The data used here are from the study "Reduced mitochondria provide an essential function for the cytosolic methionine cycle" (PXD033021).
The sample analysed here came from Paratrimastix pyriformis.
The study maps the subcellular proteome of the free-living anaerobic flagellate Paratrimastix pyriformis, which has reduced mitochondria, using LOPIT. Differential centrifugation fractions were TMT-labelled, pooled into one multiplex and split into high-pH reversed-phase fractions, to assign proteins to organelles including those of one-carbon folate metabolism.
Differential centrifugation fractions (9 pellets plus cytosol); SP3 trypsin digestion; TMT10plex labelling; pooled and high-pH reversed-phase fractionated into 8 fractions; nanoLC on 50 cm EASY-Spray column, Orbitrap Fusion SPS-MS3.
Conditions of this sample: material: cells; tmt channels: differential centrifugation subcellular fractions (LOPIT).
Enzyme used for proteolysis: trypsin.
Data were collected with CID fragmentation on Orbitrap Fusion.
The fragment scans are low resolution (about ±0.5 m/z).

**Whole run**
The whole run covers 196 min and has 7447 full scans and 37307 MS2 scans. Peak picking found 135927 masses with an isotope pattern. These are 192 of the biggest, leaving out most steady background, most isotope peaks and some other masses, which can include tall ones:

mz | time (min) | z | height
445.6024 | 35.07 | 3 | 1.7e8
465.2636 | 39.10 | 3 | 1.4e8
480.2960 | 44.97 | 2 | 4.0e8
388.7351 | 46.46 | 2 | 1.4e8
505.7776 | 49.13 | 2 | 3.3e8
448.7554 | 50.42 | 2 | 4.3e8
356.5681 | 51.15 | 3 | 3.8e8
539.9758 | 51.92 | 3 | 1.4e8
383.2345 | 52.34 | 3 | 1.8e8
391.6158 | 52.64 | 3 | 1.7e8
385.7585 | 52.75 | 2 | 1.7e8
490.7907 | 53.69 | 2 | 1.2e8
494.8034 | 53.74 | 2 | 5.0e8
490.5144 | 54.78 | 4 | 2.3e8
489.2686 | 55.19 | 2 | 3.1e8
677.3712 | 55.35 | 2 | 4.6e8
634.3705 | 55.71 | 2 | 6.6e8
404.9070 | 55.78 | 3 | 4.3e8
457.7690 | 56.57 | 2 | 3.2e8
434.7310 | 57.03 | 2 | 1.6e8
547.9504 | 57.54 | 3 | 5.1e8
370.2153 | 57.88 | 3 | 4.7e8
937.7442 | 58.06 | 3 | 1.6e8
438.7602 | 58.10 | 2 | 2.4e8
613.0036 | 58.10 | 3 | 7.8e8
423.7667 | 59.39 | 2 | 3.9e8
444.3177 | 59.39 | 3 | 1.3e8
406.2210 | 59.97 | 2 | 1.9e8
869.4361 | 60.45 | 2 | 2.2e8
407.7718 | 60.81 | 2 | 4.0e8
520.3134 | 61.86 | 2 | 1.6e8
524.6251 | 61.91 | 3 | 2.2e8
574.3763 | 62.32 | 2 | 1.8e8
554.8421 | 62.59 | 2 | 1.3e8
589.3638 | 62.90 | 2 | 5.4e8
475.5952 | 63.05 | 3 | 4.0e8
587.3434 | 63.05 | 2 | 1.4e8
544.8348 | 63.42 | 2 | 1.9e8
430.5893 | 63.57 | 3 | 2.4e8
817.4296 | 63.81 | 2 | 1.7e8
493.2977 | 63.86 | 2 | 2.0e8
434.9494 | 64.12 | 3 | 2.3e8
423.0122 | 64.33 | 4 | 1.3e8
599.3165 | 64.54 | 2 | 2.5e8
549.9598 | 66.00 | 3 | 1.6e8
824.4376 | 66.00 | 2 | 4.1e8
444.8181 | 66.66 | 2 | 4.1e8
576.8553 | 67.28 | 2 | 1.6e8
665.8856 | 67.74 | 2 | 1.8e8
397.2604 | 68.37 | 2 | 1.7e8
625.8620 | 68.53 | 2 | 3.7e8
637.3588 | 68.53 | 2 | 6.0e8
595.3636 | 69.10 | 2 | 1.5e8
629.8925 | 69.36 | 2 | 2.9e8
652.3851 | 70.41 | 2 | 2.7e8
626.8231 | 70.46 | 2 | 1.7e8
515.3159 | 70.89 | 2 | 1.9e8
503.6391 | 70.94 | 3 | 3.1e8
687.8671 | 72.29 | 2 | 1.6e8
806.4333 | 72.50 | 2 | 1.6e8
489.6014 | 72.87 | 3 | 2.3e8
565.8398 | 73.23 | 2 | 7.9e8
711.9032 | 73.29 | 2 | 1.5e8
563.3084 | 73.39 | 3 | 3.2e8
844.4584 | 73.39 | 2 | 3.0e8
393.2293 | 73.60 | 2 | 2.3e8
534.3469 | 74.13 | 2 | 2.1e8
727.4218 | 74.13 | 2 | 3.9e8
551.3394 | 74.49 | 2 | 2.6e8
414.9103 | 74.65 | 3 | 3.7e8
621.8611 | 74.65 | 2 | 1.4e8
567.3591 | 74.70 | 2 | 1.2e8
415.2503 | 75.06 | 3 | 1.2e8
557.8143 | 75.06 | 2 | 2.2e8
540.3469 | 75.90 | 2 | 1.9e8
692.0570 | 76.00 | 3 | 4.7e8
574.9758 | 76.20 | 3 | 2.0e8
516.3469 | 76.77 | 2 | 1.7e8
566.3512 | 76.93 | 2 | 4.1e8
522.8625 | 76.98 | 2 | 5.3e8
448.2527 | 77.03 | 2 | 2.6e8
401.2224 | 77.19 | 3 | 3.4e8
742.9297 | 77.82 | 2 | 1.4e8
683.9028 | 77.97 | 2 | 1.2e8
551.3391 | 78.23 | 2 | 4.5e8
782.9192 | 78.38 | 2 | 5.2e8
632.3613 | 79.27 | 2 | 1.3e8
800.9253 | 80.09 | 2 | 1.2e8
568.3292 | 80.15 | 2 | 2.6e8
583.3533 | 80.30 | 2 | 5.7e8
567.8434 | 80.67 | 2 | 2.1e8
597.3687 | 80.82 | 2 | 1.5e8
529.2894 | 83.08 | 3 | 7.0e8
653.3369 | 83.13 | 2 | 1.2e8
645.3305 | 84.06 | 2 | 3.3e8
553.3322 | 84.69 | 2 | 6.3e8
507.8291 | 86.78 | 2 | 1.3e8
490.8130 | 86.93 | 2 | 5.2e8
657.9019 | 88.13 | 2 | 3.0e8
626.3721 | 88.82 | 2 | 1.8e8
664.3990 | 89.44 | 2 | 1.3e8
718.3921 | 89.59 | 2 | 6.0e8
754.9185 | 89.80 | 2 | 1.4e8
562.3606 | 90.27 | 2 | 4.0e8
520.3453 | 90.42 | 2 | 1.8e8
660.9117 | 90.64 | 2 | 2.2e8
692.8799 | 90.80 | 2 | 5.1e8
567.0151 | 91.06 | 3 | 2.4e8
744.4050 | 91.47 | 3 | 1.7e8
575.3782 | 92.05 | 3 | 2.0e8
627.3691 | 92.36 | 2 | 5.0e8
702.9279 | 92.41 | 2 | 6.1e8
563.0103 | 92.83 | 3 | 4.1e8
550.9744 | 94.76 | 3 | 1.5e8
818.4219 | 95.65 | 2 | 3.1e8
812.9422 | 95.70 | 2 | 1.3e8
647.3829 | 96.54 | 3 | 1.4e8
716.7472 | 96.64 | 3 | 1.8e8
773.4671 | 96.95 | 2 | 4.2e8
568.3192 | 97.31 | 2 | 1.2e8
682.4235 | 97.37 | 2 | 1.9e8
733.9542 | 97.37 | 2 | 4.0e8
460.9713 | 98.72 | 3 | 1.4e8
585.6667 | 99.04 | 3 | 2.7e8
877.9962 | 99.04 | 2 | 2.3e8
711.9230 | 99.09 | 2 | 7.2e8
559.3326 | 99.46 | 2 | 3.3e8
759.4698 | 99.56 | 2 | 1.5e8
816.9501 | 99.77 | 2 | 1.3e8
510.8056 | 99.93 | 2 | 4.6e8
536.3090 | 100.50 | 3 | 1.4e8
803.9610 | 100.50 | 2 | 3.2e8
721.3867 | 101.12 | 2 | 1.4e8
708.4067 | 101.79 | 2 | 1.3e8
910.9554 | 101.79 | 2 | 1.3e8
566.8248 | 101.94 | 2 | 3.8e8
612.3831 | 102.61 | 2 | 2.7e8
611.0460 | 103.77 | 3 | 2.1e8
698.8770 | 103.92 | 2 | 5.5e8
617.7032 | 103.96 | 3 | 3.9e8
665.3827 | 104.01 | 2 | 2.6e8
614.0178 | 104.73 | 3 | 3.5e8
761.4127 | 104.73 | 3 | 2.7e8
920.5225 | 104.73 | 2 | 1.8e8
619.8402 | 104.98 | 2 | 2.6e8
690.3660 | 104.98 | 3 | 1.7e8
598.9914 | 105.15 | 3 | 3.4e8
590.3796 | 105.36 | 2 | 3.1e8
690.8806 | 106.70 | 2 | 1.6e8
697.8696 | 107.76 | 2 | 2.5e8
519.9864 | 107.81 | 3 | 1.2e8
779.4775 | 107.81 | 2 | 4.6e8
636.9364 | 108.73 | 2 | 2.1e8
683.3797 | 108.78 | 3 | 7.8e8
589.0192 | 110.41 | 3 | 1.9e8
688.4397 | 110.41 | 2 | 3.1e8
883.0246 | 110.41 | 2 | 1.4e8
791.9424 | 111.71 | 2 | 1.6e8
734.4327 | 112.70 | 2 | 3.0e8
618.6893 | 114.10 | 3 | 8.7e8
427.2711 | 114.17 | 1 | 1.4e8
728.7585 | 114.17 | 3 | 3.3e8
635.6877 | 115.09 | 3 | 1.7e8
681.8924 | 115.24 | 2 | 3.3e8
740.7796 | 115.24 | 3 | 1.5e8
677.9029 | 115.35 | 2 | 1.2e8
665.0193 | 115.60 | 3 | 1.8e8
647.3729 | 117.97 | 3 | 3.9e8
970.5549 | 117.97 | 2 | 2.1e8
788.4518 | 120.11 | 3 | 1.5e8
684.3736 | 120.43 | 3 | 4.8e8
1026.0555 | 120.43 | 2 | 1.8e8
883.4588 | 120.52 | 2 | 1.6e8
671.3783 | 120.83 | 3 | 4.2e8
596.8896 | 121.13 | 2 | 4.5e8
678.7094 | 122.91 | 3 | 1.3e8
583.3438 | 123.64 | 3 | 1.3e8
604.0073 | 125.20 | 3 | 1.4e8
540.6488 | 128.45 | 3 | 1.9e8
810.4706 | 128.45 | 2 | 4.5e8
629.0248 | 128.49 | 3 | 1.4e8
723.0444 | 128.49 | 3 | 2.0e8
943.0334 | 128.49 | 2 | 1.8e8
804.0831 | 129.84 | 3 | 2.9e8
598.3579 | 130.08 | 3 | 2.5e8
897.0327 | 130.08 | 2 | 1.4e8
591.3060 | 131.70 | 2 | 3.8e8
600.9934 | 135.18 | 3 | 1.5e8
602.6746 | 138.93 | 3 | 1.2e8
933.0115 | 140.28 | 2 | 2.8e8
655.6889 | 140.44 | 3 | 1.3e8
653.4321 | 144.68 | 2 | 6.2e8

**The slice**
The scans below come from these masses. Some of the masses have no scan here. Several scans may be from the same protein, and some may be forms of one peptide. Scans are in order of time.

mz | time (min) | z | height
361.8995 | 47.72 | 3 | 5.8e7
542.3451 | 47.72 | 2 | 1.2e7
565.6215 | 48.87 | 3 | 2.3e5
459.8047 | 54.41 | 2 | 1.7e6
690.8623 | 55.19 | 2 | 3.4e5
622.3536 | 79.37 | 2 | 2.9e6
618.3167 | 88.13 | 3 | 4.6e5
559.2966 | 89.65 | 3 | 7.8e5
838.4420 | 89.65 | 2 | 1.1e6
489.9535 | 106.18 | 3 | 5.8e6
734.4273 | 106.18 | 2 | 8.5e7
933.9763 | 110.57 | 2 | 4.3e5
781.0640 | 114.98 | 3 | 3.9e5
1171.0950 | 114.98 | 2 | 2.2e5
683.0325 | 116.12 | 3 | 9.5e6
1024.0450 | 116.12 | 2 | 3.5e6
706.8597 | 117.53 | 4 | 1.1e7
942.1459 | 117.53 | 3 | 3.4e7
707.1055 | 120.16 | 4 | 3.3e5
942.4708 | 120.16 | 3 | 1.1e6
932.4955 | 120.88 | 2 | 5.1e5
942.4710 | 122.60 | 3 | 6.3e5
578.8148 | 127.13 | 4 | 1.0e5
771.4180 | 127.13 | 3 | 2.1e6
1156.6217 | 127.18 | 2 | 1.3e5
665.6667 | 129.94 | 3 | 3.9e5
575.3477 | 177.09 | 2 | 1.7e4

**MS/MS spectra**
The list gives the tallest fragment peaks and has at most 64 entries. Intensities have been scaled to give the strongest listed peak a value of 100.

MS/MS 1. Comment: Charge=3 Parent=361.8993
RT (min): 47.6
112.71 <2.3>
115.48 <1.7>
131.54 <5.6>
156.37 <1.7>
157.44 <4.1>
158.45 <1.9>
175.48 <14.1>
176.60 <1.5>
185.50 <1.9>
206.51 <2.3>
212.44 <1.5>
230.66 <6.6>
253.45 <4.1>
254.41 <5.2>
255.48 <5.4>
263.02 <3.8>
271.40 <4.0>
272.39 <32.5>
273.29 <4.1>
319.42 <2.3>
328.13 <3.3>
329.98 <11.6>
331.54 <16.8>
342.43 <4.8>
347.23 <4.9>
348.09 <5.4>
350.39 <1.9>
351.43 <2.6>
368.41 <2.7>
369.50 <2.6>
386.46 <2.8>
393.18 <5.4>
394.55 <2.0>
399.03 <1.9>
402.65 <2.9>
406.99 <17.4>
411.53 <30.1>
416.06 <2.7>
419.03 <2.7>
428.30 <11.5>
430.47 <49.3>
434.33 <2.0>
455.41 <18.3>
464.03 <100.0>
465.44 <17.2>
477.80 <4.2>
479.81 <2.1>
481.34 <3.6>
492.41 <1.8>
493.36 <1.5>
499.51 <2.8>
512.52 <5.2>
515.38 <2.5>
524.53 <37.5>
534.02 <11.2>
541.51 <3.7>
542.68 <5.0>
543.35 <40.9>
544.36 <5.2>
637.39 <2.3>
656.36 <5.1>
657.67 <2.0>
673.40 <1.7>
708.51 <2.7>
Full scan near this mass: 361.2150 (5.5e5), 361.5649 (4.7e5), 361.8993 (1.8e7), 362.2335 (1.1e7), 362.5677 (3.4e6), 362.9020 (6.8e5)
Suggested sequence: (+229.16)-EALIRPR (98%)
Source protein: Membrane-associated protein (PAPYR_1043, A0ABQ8UVC9)
Fragment matches: 271.40 y4(2+); 272.39 y2; 406.99 b5(2+); 428.30 y3; 430.47 b2; 455.41 b6(2+); 541.51 y4; 543.35 b3; 544.36 b3+i

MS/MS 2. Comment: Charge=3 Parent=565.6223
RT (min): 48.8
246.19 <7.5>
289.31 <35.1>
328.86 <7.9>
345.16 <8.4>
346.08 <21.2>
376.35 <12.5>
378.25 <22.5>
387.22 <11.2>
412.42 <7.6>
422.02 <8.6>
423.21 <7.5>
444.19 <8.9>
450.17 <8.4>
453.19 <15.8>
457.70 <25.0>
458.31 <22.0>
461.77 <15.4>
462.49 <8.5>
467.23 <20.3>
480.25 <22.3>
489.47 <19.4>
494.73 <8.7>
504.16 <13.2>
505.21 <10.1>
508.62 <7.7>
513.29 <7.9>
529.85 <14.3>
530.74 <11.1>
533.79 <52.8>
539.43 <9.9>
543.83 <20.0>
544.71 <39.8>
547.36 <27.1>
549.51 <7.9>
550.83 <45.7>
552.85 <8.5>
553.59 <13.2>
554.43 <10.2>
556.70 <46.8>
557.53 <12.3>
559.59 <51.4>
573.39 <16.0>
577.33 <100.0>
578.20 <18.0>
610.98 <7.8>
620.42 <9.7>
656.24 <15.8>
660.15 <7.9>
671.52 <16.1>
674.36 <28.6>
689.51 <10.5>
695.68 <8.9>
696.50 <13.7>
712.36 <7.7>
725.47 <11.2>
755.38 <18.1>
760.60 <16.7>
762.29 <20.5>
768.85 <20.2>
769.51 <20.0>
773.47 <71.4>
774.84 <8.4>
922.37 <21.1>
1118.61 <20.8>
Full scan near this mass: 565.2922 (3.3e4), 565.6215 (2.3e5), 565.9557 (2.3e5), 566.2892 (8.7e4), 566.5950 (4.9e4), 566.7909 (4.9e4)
Suggested sequence: (+229.16)-DVETVC(+57.02)GQPPHAR (99%)
Source protein: Membrane-associated protein (PAPYR_1043, A0ABQ8UVC9)
Fragment matches: 246.19 y2; 289.31 y5(2+); 345.16 b1; 444.19 b2; 458.31 b6-H2O(2+); 461.77 y8(2+); 467.23 b6(2+); 480.25 y4; 550.83 b8-H2O(2+); 573.39 b3; 577.33 y5; 578.20 y5+i; 674.36 b4; 725.47 b11(2+); 755.38 b5-H2O; 762.29 y7; 773.47 b5; 922.37 y8; 1118.61 b8

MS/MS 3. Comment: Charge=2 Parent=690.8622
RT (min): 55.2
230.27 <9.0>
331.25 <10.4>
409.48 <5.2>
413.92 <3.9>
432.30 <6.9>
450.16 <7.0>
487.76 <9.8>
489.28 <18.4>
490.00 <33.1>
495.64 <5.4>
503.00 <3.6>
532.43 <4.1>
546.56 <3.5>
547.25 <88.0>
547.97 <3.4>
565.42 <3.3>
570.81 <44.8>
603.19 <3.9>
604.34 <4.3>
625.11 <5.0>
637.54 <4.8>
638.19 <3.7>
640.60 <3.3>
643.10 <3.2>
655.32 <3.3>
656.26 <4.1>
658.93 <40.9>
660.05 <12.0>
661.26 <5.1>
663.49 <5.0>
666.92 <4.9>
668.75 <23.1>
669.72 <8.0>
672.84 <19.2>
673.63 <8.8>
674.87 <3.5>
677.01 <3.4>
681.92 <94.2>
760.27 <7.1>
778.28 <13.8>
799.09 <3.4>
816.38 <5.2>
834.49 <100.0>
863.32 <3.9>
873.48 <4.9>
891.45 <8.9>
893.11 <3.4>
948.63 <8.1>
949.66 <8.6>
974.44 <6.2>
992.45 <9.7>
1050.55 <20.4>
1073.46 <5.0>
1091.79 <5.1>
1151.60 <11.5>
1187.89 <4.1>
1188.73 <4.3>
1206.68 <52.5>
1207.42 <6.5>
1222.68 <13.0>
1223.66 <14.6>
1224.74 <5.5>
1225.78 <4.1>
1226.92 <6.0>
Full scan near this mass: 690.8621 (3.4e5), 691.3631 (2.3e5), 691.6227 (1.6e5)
Suggested sequence: (+229.16)-TTDGSSITVDR (99%)
Source protein: IPT/TIG domain-containing protein (PAPYR_12916, A0ABQ8U692)
Fragment matches: 331.25 b1; 432.30 b2; 490.00 y4; 547.25 b3; 604.34 b4; 681.92 parent-H2O(2+); 778.28 b6; 816.38 y8-H2O; 834.49 y8; 873.48 b7-H2O; 891.45 b7; 949.66 y9; 974.44 b8-H2O; 992.45 b8; 1050.55 y10; 1073.46 b9-H2O; 1091.79 b9; 1188.73 b10-H2O; 1206.68 b10

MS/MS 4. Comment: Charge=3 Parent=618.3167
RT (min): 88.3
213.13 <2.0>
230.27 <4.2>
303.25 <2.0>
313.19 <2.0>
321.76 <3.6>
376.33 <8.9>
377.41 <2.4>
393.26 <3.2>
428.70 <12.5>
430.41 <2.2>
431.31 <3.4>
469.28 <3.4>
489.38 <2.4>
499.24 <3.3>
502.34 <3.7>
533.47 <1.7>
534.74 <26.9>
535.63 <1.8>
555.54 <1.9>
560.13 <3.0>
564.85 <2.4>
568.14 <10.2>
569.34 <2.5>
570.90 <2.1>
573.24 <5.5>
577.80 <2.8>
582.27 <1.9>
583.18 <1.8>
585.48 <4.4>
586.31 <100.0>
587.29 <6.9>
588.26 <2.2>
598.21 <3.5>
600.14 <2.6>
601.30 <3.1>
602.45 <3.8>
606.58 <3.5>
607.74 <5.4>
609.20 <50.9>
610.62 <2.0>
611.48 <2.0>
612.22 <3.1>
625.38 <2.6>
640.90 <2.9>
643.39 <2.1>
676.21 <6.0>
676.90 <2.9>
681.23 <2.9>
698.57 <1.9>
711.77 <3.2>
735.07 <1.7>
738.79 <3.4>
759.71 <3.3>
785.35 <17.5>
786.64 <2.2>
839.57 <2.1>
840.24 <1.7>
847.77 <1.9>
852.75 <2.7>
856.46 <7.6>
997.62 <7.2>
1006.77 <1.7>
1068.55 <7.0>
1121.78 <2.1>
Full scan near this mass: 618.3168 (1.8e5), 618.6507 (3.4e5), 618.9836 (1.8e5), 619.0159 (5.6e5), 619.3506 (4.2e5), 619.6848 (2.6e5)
Suggested sequence: (+229.16)-APAVGC(+57.02)PDPWAAQQR (99%)
Source protein: Sentrin-specific protease 2 (PAPYR_9456, A0ABQ8U8B2)
Fragment matches: 428.70 y7(2+); 431.31 y3; 469.28 b3; 499.24 b8(2+); 502.34 y4; 534.74 y9(2+); 568.14 b4; 573.24 y5; 625.38 b5; 640.90 b10(2+); 643.39 y11(2+); 785.35 b6; 856.46 y7; 997.62 b8; 1068.55 y9

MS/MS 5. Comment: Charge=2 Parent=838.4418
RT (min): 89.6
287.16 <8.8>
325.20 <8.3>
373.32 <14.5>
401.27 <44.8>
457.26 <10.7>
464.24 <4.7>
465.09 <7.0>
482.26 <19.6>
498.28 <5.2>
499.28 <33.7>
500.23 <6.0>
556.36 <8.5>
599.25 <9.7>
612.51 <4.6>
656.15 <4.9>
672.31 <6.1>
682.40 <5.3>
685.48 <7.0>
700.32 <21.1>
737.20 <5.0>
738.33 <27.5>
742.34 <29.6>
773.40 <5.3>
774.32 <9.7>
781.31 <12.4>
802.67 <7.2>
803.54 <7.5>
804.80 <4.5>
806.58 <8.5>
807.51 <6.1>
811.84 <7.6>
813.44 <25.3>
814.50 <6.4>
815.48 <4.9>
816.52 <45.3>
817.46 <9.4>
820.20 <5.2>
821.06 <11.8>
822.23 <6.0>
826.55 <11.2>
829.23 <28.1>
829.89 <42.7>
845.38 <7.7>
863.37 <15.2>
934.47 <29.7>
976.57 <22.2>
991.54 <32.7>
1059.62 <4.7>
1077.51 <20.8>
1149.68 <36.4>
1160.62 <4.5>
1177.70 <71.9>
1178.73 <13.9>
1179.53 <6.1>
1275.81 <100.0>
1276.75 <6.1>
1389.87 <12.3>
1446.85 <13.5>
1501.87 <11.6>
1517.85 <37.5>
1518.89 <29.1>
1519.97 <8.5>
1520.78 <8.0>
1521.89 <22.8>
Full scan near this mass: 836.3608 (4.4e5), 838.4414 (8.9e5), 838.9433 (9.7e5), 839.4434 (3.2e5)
Suggested sequence: (+229.16)-GNPTTYAGWPQVR (99%)
Source protein: Membrane-associated protein (PAPYR_1043, A0ABQ8UVC9)
Fragment matches: 287.16 b1; 373.32 a2; 401.27 b2; 482.26 y4-NH3; 498.28 b3; 499.28 y4; 500.23 y4+i; 599.25 b4; 672.31 a5; 682.40 b5-H2O; 685.48 y5; 700.32 b5; 742.34 y6; 813.44 y7; 814.50 y7+i; 829.89 parent-H2O(2+); 845.38 b6-H2O; 863.37 b6; 934.47 b7; 976.57 y8; 991.54 b8; 1059.62 y9-H2O; 1077.51 y9; 1177.70 b9; 1275.81 y11; 1276.75 y11+i; 1389.87 y12; 1501.87 b12

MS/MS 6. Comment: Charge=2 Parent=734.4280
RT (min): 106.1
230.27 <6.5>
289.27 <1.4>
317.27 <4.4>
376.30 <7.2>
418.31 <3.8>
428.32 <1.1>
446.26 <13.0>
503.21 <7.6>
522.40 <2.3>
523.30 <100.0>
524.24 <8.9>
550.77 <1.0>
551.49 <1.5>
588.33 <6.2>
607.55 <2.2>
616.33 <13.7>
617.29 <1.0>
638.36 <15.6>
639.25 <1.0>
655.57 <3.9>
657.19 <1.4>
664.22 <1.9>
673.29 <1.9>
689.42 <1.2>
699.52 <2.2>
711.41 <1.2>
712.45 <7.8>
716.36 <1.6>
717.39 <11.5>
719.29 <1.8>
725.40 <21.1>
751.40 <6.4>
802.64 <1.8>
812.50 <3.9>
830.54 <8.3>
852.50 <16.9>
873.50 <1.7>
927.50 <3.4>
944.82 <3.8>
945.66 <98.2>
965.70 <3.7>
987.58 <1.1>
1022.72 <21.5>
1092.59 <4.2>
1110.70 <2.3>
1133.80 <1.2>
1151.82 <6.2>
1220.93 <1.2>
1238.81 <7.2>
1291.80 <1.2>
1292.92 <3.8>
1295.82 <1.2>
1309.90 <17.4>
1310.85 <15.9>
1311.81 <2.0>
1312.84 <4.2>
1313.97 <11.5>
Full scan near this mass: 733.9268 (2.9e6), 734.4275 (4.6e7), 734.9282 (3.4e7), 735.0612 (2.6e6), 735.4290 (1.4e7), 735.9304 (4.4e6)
Suggested sequence: (+229.16)-SEGLTIDFK(+229.16) (99%)
Source protein: Membrane-associated protein (PAPYR_1043, A0ABQ8UVC9)
Fragment matches: 317.27 b1; 376.30 y1; 418.31 a2; 446.26 b2; 503.21 b3; 523.30 y2; 524.24 y2+i; 588.33 a4; 616.33 b4; 617.29 b4+i; 638.36 y3; 639.25 y3+i; 699.52 b5-H2O; 717.39 b5; 725.40 parent-H2O(2+); 751.40 y4; 812.50 b6-H2O; 830.54 b6; 852.50 y5; 927.50 b7-H2O; 945.66 b7; 965.70 y6; 1022.72 y7; 1092.59 b8

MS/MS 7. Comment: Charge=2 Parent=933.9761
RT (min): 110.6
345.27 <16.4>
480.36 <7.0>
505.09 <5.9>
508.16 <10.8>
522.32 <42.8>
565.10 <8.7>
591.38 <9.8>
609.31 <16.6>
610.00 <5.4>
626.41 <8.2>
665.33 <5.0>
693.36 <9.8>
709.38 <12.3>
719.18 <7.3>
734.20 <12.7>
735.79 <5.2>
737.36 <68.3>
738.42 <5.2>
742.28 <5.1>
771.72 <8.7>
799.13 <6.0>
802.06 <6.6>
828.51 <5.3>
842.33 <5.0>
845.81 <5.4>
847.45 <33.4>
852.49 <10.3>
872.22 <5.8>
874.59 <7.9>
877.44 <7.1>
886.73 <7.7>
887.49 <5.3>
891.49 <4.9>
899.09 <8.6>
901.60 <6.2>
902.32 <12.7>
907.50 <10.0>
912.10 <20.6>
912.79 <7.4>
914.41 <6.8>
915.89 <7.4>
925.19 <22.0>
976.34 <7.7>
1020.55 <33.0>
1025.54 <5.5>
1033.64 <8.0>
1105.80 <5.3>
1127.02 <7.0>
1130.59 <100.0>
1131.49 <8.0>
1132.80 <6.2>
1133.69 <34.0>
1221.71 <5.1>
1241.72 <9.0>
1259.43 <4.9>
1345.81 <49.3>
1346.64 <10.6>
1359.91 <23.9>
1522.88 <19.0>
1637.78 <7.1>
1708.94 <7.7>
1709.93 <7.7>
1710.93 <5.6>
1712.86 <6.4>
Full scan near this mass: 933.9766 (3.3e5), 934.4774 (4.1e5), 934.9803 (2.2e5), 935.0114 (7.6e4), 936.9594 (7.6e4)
Suggested sequence: (+229.16)-DYTQPGELPDVTFR (99%)
Source protein: Membrane-associated protein (PAPYR_1043, A0ABQ8UVC9)
Fragment matches: 345.27 b1; 480.36 a2; 508.16 b2; 522.32 y4; 591.38 b3-H2O; 609.31 b3; 709.38 a4; 719.18 b4-H2O; 734.20 y6; 737.36 b4; 738.42 b4+i; 847.45 y7; 874.59 b6-NH3; 891.49 b6; 925.19 parent-H2O(2+); 976.34 y8; 1020.55 b7; 1033.64 y9; 1130.59 y10; 1131.49 y10+i; 1133.69 b8; 1241.72 y11-NH3; 1345.81 b10; 1346.64 b10+i; 1359.91 y12; 1522.88 y13

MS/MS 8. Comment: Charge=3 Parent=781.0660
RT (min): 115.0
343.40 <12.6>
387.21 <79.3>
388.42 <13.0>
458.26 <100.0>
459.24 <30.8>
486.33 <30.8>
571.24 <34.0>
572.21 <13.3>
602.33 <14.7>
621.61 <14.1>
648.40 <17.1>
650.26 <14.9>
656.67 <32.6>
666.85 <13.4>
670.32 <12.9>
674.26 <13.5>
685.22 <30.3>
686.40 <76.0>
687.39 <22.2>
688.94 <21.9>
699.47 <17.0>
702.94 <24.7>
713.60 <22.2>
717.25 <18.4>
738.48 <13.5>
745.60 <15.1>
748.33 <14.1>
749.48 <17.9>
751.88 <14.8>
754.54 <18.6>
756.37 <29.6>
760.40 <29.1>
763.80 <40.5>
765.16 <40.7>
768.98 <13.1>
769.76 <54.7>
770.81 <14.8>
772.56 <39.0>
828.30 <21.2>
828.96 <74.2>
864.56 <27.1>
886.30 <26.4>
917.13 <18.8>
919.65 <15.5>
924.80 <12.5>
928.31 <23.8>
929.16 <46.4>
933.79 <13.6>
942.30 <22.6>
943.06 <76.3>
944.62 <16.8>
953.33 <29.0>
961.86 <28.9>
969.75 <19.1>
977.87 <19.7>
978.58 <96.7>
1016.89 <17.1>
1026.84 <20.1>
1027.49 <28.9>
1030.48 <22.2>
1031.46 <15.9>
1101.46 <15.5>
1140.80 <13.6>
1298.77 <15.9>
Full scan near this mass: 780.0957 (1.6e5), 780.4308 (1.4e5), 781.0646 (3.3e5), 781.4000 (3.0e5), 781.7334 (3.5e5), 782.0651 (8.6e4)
Suggested sequence: SSVLVQAAC(+57.02)NPLSTQVDIAPDR (99%)
Source protein: Membrane-associated protein (PAPYR_1043, A0ABQ8UVC9)
Fragment matches: 387.21 y3 or b4; 458.26 y4; 459.24 y4+i; 486.33 b5; 571.24 y5; 572.21 y5+i; 656.67 y12(2+); 686.40 y6; 687.39 y6+i; 713.60 y13(2+); 738.48 b8-H2O; 756.37 b8; 864.56 y16(2+); 928.31 y17(2+); 977.87 y18(2+) or b19(2+); 1026.84 b20(2+); 1030.48 b10; 1031.46 b10+i; 1101.46 y10

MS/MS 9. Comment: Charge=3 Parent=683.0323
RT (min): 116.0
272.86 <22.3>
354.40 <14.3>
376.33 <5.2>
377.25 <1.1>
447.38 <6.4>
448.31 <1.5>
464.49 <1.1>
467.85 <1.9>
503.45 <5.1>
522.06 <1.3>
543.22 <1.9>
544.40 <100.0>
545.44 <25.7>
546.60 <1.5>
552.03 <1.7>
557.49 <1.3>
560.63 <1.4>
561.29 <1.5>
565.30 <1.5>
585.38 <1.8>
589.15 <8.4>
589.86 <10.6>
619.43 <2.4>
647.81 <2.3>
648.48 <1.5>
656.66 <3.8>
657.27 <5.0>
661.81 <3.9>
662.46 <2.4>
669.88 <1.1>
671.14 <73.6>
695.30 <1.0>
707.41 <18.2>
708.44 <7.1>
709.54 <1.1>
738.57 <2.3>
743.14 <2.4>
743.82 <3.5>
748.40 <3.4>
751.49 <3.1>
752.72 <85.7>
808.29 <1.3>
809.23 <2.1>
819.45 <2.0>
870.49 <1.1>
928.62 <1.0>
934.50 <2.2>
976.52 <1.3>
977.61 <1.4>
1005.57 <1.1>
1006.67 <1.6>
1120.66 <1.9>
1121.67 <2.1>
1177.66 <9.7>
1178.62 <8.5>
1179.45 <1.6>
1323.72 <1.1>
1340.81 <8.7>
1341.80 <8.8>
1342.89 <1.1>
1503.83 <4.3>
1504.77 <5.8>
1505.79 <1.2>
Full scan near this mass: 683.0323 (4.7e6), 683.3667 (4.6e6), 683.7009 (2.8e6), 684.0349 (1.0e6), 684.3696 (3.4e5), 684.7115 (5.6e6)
Suggested sequence: (+229.16)-LYIEADADGYYPAK(+229.16) (99%)
Source protein: Membrane-associated protein (PAPYR_1043, A0ABQ8UVC9)
Fragment matches: 272.86 y3(2+); 354.40 y4(2+); 376.33 y1; 377.25 y1+i; 447.38 y2; 448.31 y2+i; 503.45 b7(2+); 544.40 y3; 545.44 y3+i; 589.15 b9(2+); 619.43 b3; 661.81 b10-H2O(2+); 671.14 b10(2+); 707.41 y4; 708.44 y4+i; 748.40 b4; 752.72 b11(2+); 819.45 b5; 934.50 b6; 1005.57 b7; 1120.66 b8; 1177.66 b9; 1178.62 b9+i; 1340.81 b10; 1341.80 b10+i; 1503.83 b11

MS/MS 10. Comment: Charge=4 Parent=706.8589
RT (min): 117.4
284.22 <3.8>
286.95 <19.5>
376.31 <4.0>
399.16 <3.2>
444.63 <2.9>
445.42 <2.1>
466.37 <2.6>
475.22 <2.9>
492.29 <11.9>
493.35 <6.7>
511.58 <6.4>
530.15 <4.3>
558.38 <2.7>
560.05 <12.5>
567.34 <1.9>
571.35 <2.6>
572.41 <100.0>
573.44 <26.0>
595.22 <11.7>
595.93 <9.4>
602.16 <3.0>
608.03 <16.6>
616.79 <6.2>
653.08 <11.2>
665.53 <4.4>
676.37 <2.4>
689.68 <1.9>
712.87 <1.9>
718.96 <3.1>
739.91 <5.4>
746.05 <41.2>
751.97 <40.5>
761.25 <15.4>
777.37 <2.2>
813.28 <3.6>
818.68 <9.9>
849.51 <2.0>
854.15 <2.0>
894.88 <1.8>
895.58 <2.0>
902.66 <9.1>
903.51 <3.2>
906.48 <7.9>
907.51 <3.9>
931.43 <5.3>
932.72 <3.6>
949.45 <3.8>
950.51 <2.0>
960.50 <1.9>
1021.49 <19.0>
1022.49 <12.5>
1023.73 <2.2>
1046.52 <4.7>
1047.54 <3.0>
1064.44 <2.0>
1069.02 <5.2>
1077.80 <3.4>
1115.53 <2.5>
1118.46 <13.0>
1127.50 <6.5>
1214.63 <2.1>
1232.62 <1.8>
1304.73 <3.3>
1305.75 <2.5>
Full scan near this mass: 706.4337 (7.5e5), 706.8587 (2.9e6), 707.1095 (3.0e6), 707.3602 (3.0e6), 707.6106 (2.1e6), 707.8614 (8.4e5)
Suggested sequence: (+229.16)-YVPSTEDPADPQC(+57.02)VYDSVPVK(+229.16) (99%)
Source protein: Membrane-associated protein (PAPYR_1043, A0ABQ8UVC9)
Fragment matches: 286.95 y3(2+); 376.31 y1; 492.29 b2; 571.35 b3-H2O; 572.41 y3; 573.44 y3+i; 595.22 b9(2+); 653.08 b10(2+); 676.37 b4; 751.97 y11-H2O(2+); 761.25 y11(2+); 777.37 b5; 818.68 y12(2+); 902.66 y14(2+); 906.48 b6; 907.51 b6+i; 1021.49 b7; 1022.49 b7+i; 1118.46 b8 or y18(2+); 1304.73 b10; 1305.75 b10+i

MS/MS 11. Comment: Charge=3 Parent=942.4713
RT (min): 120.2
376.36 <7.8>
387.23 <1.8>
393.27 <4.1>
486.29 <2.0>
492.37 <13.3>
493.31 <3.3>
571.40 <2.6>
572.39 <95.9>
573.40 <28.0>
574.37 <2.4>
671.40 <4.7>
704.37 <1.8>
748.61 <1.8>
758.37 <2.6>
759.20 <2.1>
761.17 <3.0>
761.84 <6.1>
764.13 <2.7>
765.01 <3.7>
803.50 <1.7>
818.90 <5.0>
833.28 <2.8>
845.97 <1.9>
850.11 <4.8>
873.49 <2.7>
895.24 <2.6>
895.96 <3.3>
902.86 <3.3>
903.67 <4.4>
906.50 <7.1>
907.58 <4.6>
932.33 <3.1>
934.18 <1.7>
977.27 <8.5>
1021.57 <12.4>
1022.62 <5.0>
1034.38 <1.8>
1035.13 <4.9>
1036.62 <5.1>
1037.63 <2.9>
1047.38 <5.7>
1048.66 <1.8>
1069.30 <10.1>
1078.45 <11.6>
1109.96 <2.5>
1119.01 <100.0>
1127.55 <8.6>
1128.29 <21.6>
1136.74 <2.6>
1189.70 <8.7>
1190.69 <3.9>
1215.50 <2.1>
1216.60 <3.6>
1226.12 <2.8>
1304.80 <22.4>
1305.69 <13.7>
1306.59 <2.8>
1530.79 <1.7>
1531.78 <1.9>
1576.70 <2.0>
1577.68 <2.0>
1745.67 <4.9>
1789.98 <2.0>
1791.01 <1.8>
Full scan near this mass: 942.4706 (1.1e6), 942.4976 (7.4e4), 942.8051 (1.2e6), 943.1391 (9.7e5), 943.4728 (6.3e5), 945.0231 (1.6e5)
Against scan 10, the neutral mass is about 0.99 Da heavier. The peaks in common include scan 10's b2, b6, b7, b10, y1, y3, y12(2+) and y14(2+).
Suggested sequence: (+229.16)-YVPSTEDPADPQ(+0.98)C(+57.02)VYDSVPVK(+229.16) (90%)
Source protein: Membrane-associated protein (PAPYR_1043, A0ABQ8UVC9)
Fragment matches: 376.36 y1; 393.27 b1; 492.37 b2; 493.31 b2+i; 571.40 b3-H2O; 572.39 y3; 573.40 y3+i; 671.40 y4; 818.90 y12(2+); 873.49 y6; 902.86 y14(2+); 906.50 b6; 907.58 b6+i; 977.27 b15(2+); 1021.57 b7; 1022.62 b7+i; 1036.62 y7; 1037.63 y7+i; 1069.30 b17-H2O(2+); 1078.45 b17(2+); 1119.01 y18(2+); 1127.55 b18(2+); 1189.70 b9; 1190.69 b9+i; 1304.80 b10; 1305.69 b10+i; 1530.79 b12; 1531.78 b12+i; 1789.98 b14; 1791.01 b14+i

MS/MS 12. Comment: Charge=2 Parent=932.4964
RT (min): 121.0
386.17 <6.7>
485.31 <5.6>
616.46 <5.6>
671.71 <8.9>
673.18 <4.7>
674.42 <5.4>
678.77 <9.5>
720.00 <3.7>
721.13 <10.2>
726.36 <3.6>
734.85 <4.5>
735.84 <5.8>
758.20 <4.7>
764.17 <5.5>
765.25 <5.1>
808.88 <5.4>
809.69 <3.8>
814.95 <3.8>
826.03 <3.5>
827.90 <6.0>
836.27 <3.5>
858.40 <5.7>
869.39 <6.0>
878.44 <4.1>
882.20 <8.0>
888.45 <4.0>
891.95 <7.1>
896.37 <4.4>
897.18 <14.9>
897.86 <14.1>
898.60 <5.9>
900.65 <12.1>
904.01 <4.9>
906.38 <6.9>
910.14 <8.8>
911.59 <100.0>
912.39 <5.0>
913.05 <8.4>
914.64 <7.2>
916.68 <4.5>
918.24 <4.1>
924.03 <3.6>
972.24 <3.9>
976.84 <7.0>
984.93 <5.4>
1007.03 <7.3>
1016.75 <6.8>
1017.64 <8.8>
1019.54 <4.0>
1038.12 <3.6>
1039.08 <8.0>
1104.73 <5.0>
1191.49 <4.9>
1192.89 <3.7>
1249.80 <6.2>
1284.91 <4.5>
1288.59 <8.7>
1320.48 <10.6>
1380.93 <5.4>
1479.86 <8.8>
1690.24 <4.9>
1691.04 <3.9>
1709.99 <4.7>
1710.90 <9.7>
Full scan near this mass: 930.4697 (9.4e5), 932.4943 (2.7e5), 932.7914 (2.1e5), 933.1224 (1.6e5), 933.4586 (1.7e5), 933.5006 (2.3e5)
Suggested sequence: (+229.16)-GVVMGPVFVVSGSEDR (70%)
Source protein: U3 small nucleolar RNA-associated protein 13 (PAPYR_5919, A0ABQ8UGI1), if the peptide is right
Fragment matches: 386.17 b2; 485.31 b3; 616.46 b4; 869.39 b7; 1016.75 b8; 1191.49 y11

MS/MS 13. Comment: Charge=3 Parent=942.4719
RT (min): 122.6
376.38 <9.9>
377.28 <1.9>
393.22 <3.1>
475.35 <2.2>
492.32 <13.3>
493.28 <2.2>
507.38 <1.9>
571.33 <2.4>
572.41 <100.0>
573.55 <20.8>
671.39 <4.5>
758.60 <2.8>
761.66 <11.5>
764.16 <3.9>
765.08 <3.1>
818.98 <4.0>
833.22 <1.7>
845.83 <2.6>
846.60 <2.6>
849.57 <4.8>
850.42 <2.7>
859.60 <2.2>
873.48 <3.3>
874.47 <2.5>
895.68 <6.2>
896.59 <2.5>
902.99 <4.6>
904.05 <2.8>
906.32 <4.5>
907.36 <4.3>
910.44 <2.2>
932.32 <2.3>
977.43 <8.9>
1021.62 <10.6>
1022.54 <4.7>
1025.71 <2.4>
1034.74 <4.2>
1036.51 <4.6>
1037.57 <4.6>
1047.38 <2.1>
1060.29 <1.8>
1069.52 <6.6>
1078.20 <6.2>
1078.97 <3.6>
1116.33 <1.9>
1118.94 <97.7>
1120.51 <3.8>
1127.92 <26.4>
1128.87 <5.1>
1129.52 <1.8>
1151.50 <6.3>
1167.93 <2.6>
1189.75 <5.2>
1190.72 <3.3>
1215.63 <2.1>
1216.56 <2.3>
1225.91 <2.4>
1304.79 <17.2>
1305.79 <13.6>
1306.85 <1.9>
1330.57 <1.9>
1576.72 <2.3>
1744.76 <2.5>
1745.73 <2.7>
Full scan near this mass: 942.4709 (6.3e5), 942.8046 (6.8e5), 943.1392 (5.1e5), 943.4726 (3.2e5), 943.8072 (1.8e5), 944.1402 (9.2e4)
Same precursor as scan 11, but 2 min later. Recurring here: scan 11's b18(2+), y1, y3, y4, y6, y7, y12(2+) and y14(2+).
Suggested sequence: (+229.16)-YVPSTEDPADPQ(+0.98)C(+57.02)VYDSVPVK(+229.16) (95%)
Source protein: Membrane-associated protein (PAPYR_1043, A0ABQ8UVC9)
Fragment matches: 376.38 y1; 377.28 y1+i; 393.22 b1; 475.35 y2; 492.32 b2; 493.28 b2+i; 571.33 b3-H2O; 572.41 y3; 573.55 y3+i; 671.39 y4; 758.60 y5; 761.66 y11(2+); 818.98 y12(2+); 873.48 y6; 895.68 b14(2+); 902.99 y14(2+); 977.43 b15(2+); 1021.62 b7; 1022.54 b7+i; 1034.74 b16(2+); 1036.51 y7; 1078.20 b17(2+); 1118.94 y18(2+) or b18-H2O(2+); 1127.92 b18(2+); 1189.75 b9; 1190.72 b9+i; 1225.91 b20(2+); 1304.79 b10; 1305.79 b10+i

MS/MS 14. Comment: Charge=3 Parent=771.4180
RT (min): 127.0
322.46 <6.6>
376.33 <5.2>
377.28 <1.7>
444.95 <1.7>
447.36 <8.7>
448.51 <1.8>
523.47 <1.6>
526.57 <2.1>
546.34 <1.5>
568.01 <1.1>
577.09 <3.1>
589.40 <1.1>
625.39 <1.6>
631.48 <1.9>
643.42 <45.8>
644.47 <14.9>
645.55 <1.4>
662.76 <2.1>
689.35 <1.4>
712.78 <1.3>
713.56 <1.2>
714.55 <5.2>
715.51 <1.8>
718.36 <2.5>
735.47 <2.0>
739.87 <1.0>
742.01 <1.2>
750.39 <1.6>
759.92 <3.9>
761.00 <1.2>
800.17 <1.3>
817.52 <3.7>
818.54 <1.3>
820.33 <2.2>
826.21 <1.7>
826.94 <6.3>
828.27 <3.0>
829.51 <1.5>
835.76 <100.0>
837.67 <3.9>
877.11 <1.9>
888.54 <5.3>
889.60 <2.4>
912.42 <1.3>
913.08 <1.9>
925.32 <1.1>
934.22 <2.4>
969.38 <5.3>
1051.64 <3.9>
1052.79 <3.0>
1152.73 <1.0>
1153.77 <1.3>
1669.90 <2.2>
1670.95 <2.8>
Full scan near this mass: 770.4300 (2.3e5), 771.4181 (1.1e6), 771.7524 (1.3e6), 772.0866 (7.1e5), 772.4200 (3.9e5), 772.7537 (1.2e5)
Suggested sequence: (+229.16)-FLVEVAYTDGC(+57.02)NAPVAK(+229.16) (99%)
Source protein: Membrane-associated protein (PAPYR_1043, A0ABQ8UVC9)
Fragment matches: 322.46 y4(2+); 376.33 y1; 447.36 y2; 448.51 y2+i; 577.09 b8(2+); 589.40 b3; 643.42 y4; 644.47 y4+i; 662.76 b10(2+); 714.55 y5; 715.51 y5+i; 718.36 b4; 817.52 b5; 818.54 b5+i; 835.76 b13(2+); 888.54 b6; 889.60 b6+i; 1051.64 b7; 1052.79 b7+i; 1669.90 b13; 1670.95 b13+i

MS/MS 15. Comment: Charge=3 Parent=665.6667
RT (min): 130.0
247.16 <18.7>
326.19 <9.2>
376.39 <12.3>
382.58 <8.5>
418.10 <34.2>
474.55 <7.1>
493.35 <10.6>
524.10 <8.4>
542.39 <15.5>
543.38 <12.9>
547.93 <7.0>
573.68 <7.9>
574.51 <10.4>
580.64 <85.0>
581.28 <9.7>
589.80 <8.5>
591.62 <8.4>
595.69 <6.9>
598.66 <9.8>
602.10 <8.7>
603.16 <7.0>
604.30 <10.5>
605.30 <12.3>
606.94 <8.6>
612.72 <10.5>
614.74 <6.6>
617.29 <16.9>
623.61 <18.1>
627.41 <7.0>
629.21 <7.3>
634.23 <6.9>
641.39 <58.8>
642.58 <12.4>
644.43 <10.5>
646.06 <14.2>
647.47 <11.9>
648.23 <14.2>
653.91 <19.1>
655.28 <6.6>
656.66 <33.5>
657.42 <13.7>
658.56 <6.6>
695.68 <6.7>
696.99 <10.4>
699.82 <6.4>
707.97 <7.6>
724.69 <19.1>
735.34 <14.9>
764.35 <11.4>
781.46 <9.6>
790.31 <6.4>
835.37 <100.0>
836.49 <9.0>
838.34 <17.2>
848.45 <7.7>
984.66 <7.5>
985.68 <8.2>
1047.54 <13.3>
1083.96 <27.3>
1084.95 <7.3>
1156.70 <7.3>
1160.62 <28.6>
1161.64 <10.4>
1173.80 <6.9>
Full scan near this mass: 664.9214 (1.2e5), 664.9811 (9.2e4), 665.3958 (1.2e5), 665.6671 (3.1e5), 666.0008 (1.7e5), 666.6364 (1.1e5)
Suggested sequence: (+229.16)-NLC(+57.02)FAPDLPGDYDLR (90%)
Source protein: Membrane-associated protein (PAPYR_1043, A0ABQ8UVC9)
Fragment matches: 418.10 y7(2+); 580.64 y10(2+) or b8(2+); 617.29 b3; 629.21 b9(2+); 764.35 b4; 835.37 y7 or b5; 1047.54 b7; 1160.62 b8 or y10

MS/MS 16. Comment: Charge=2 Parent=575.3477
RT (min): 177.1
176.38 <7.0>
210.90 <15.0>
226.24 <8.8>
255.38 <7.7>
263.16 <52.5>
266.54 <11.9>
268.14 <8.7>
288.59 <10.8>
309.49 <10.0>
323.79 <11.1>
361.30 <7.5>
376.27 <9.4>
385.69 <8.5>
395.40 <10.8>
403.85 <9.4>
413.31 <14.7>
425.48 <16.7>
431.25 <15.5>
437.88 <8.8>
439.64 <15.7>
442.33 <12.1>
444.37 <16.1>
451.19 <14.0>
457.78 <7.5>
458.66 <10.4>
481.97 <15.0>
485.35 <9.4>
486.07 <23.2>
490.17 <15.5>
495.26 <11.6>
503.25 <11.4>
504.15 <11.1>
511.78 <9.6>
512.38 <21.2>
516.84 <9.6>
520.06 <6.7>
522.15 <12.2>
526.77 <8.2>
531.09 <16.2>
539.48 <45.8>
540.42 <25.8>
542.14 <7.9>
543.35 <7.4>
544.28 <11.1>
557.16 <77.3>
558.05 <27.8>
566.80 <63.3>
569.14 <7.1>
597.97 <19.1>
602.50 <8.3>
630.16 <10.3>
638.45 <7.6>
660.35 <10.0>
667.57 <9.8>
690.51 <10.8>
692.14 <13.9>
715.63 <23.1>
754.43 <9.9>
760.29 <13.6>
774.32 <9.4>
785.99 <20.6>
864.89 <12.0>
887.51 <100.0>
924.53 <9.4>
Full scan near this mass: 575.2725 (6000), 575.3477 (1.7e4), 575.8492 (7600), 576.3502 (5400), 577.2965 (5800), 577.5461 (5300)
Suggested sequence: unknown

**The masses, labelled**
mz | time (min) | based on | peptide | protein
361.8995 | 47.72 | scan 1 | (+229.16)-EALIRPR | Membrane-associated protein (A0ABQ8UVC9)
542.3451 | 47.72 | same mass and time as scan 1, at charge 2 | (+229.16)-EALIRPR | Membrane-associated protein (A0ABQ8UVC9)
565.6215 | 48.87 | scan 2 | (+229.16)-DVETVC(+57.02)GQPPHAR | Membrane-associated protein (A0ABQ8UVC9)
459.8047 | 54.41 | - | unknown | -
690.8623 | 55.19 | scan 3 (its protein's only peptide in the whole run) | (+229.16)-TTDGSSITVDR | IPT/TIG domain-containing protein (A0ABQ8U692) (rests on one peptide)
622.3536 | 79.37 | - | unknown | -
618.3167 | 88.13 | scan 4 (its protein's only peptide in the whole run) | (+229.16)-APAVGC(+57.02)PDPWAAQQR | Sentrin-specific protease 2 (A0ABQ8U8B2) (rests on one peptide)
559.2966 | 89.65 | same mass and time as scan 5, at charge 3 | (+229.16)-GNPTTYAGWPQVR | Membrane-associated protein (A0ABQ8UVC9)
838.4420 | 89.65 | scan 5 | (+229.16)-GNPTTYAGWPQVR | Membrane-associated protein (A0ABQ8UVC9)
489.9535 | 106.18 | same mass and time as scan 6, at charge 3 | (+229.16)-SEGLTIDFK(+229.16) | Membrane-associated protein (A0ABQ8UVC9)
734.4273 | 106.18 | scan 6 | (+229.16)-SEGLTIDFK(+229.16) | Membrane-associated protein (A0ABQ8UVC9)
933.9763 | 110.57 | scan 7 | (+229.16)-DYTQPGELPDVTFR | Membrane-associated protein (A0ABQ8UVC9)
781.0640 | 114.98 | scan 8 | SSVLVQAAC(+57.02)NPLSTQVDIAPDR | Membrane-associated protein (A0ABQ8UVC9)
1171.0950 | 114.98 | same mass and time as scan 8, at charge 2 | SSVLVQAAC(+57.02)NPLSTQVDIAPDR | Membrane-associated protein (A0ABQ8UVC9)
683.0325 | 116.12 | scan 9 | (+229.16)-LYIEADADGYYPAK(+229.16) | Membrane-associated protein (A0ABQ8UVC9)
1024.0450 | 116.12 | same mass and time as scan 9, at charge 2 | (+229.16)-LYIEADADGYYPAK(+229.16) | Membrane-associated protein (A0ABQ8UVC9)
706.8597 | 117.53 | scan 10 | (+229.16)-YVPSTEDPADPQC(+57.02)VYDSVPVK(+229.16) | Membrane-associated protein (A0ABQ8UVC9)
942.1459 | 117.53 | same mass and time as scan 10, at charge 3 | (+229.16)-YVPSTEDPADPQC(+57.02)VYDSVPVK(+229.16) | Membrane-associated protein (A0ABQ8UVC9)
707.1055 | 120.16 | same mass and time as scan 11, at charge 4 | (+229.16)-YVPSTEDPADPQ(+0.98)C(+57.02)VYDSVPVK(+229.16) | Membrane-associated protein (A0ABQ8UVC9)
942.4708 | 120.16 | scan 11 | (+229.16)-YVPSTEDPADPQ(+0.98)C(+57.02)VYDSVPVK(+229.16) | Membrane-associated protein (A0ABQ8UVC9)
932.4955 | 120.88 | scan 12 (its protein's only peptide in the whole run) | (+229.16)-GVVMGPVFVVSGSEDR (uncertain) | U3 small nucleolar RNA-associated protein 13 (A0ABQ8UGI1), if the peptide is right (rests on one peptide)
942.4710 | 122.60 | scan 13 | (+229.16)-YVPSTEDPADPQ(+0.98)C(+57.02)VYDSVPVK(+229.16) | Membrane-associated protein (A0ABQ8UVC9)
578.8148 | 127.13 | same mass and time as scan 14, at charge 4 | (+229.16)-FLVEVAYTDGC(+57.02)NAPVAK(+229.16) | Membrane-associated protein (A0ABQ8UVC9)
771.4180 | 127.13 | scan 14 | (+229.16)-FLVEVAYTDGC(+57.02)NAPVAK(+229.16) | Membrane-associated protein (A0ABQ8UVC9)
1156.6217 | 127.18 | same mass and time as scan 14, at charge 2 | (+229.16)-FLVEVAYTDGC(+57.02)NAPVAK(+229.16) | Membrane-associated protein (A0ABQ8UVC9)
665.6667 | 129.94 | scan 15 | (+229.16)-NLC(+57.02)FAPDLPGDYDLR | Membrane-associated protein (A0ABQ8UVC9)
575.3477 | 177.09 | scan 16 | unknown | -

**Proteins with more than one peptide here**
- Scans 1, 2, 5, 6, 7, 8, 9, 10, 11, 13, 14 and 15: 10 peptides of Membrane-associated protein (PAPYR_1043, A0ABQ8UVC9). These scans cover residues 259-272, 341-353, 428-449, 560-566, 659-671, 681-689, 1061-1077, 1152-1165, 1301-1315 and 1323-1343 of its 1609 residues.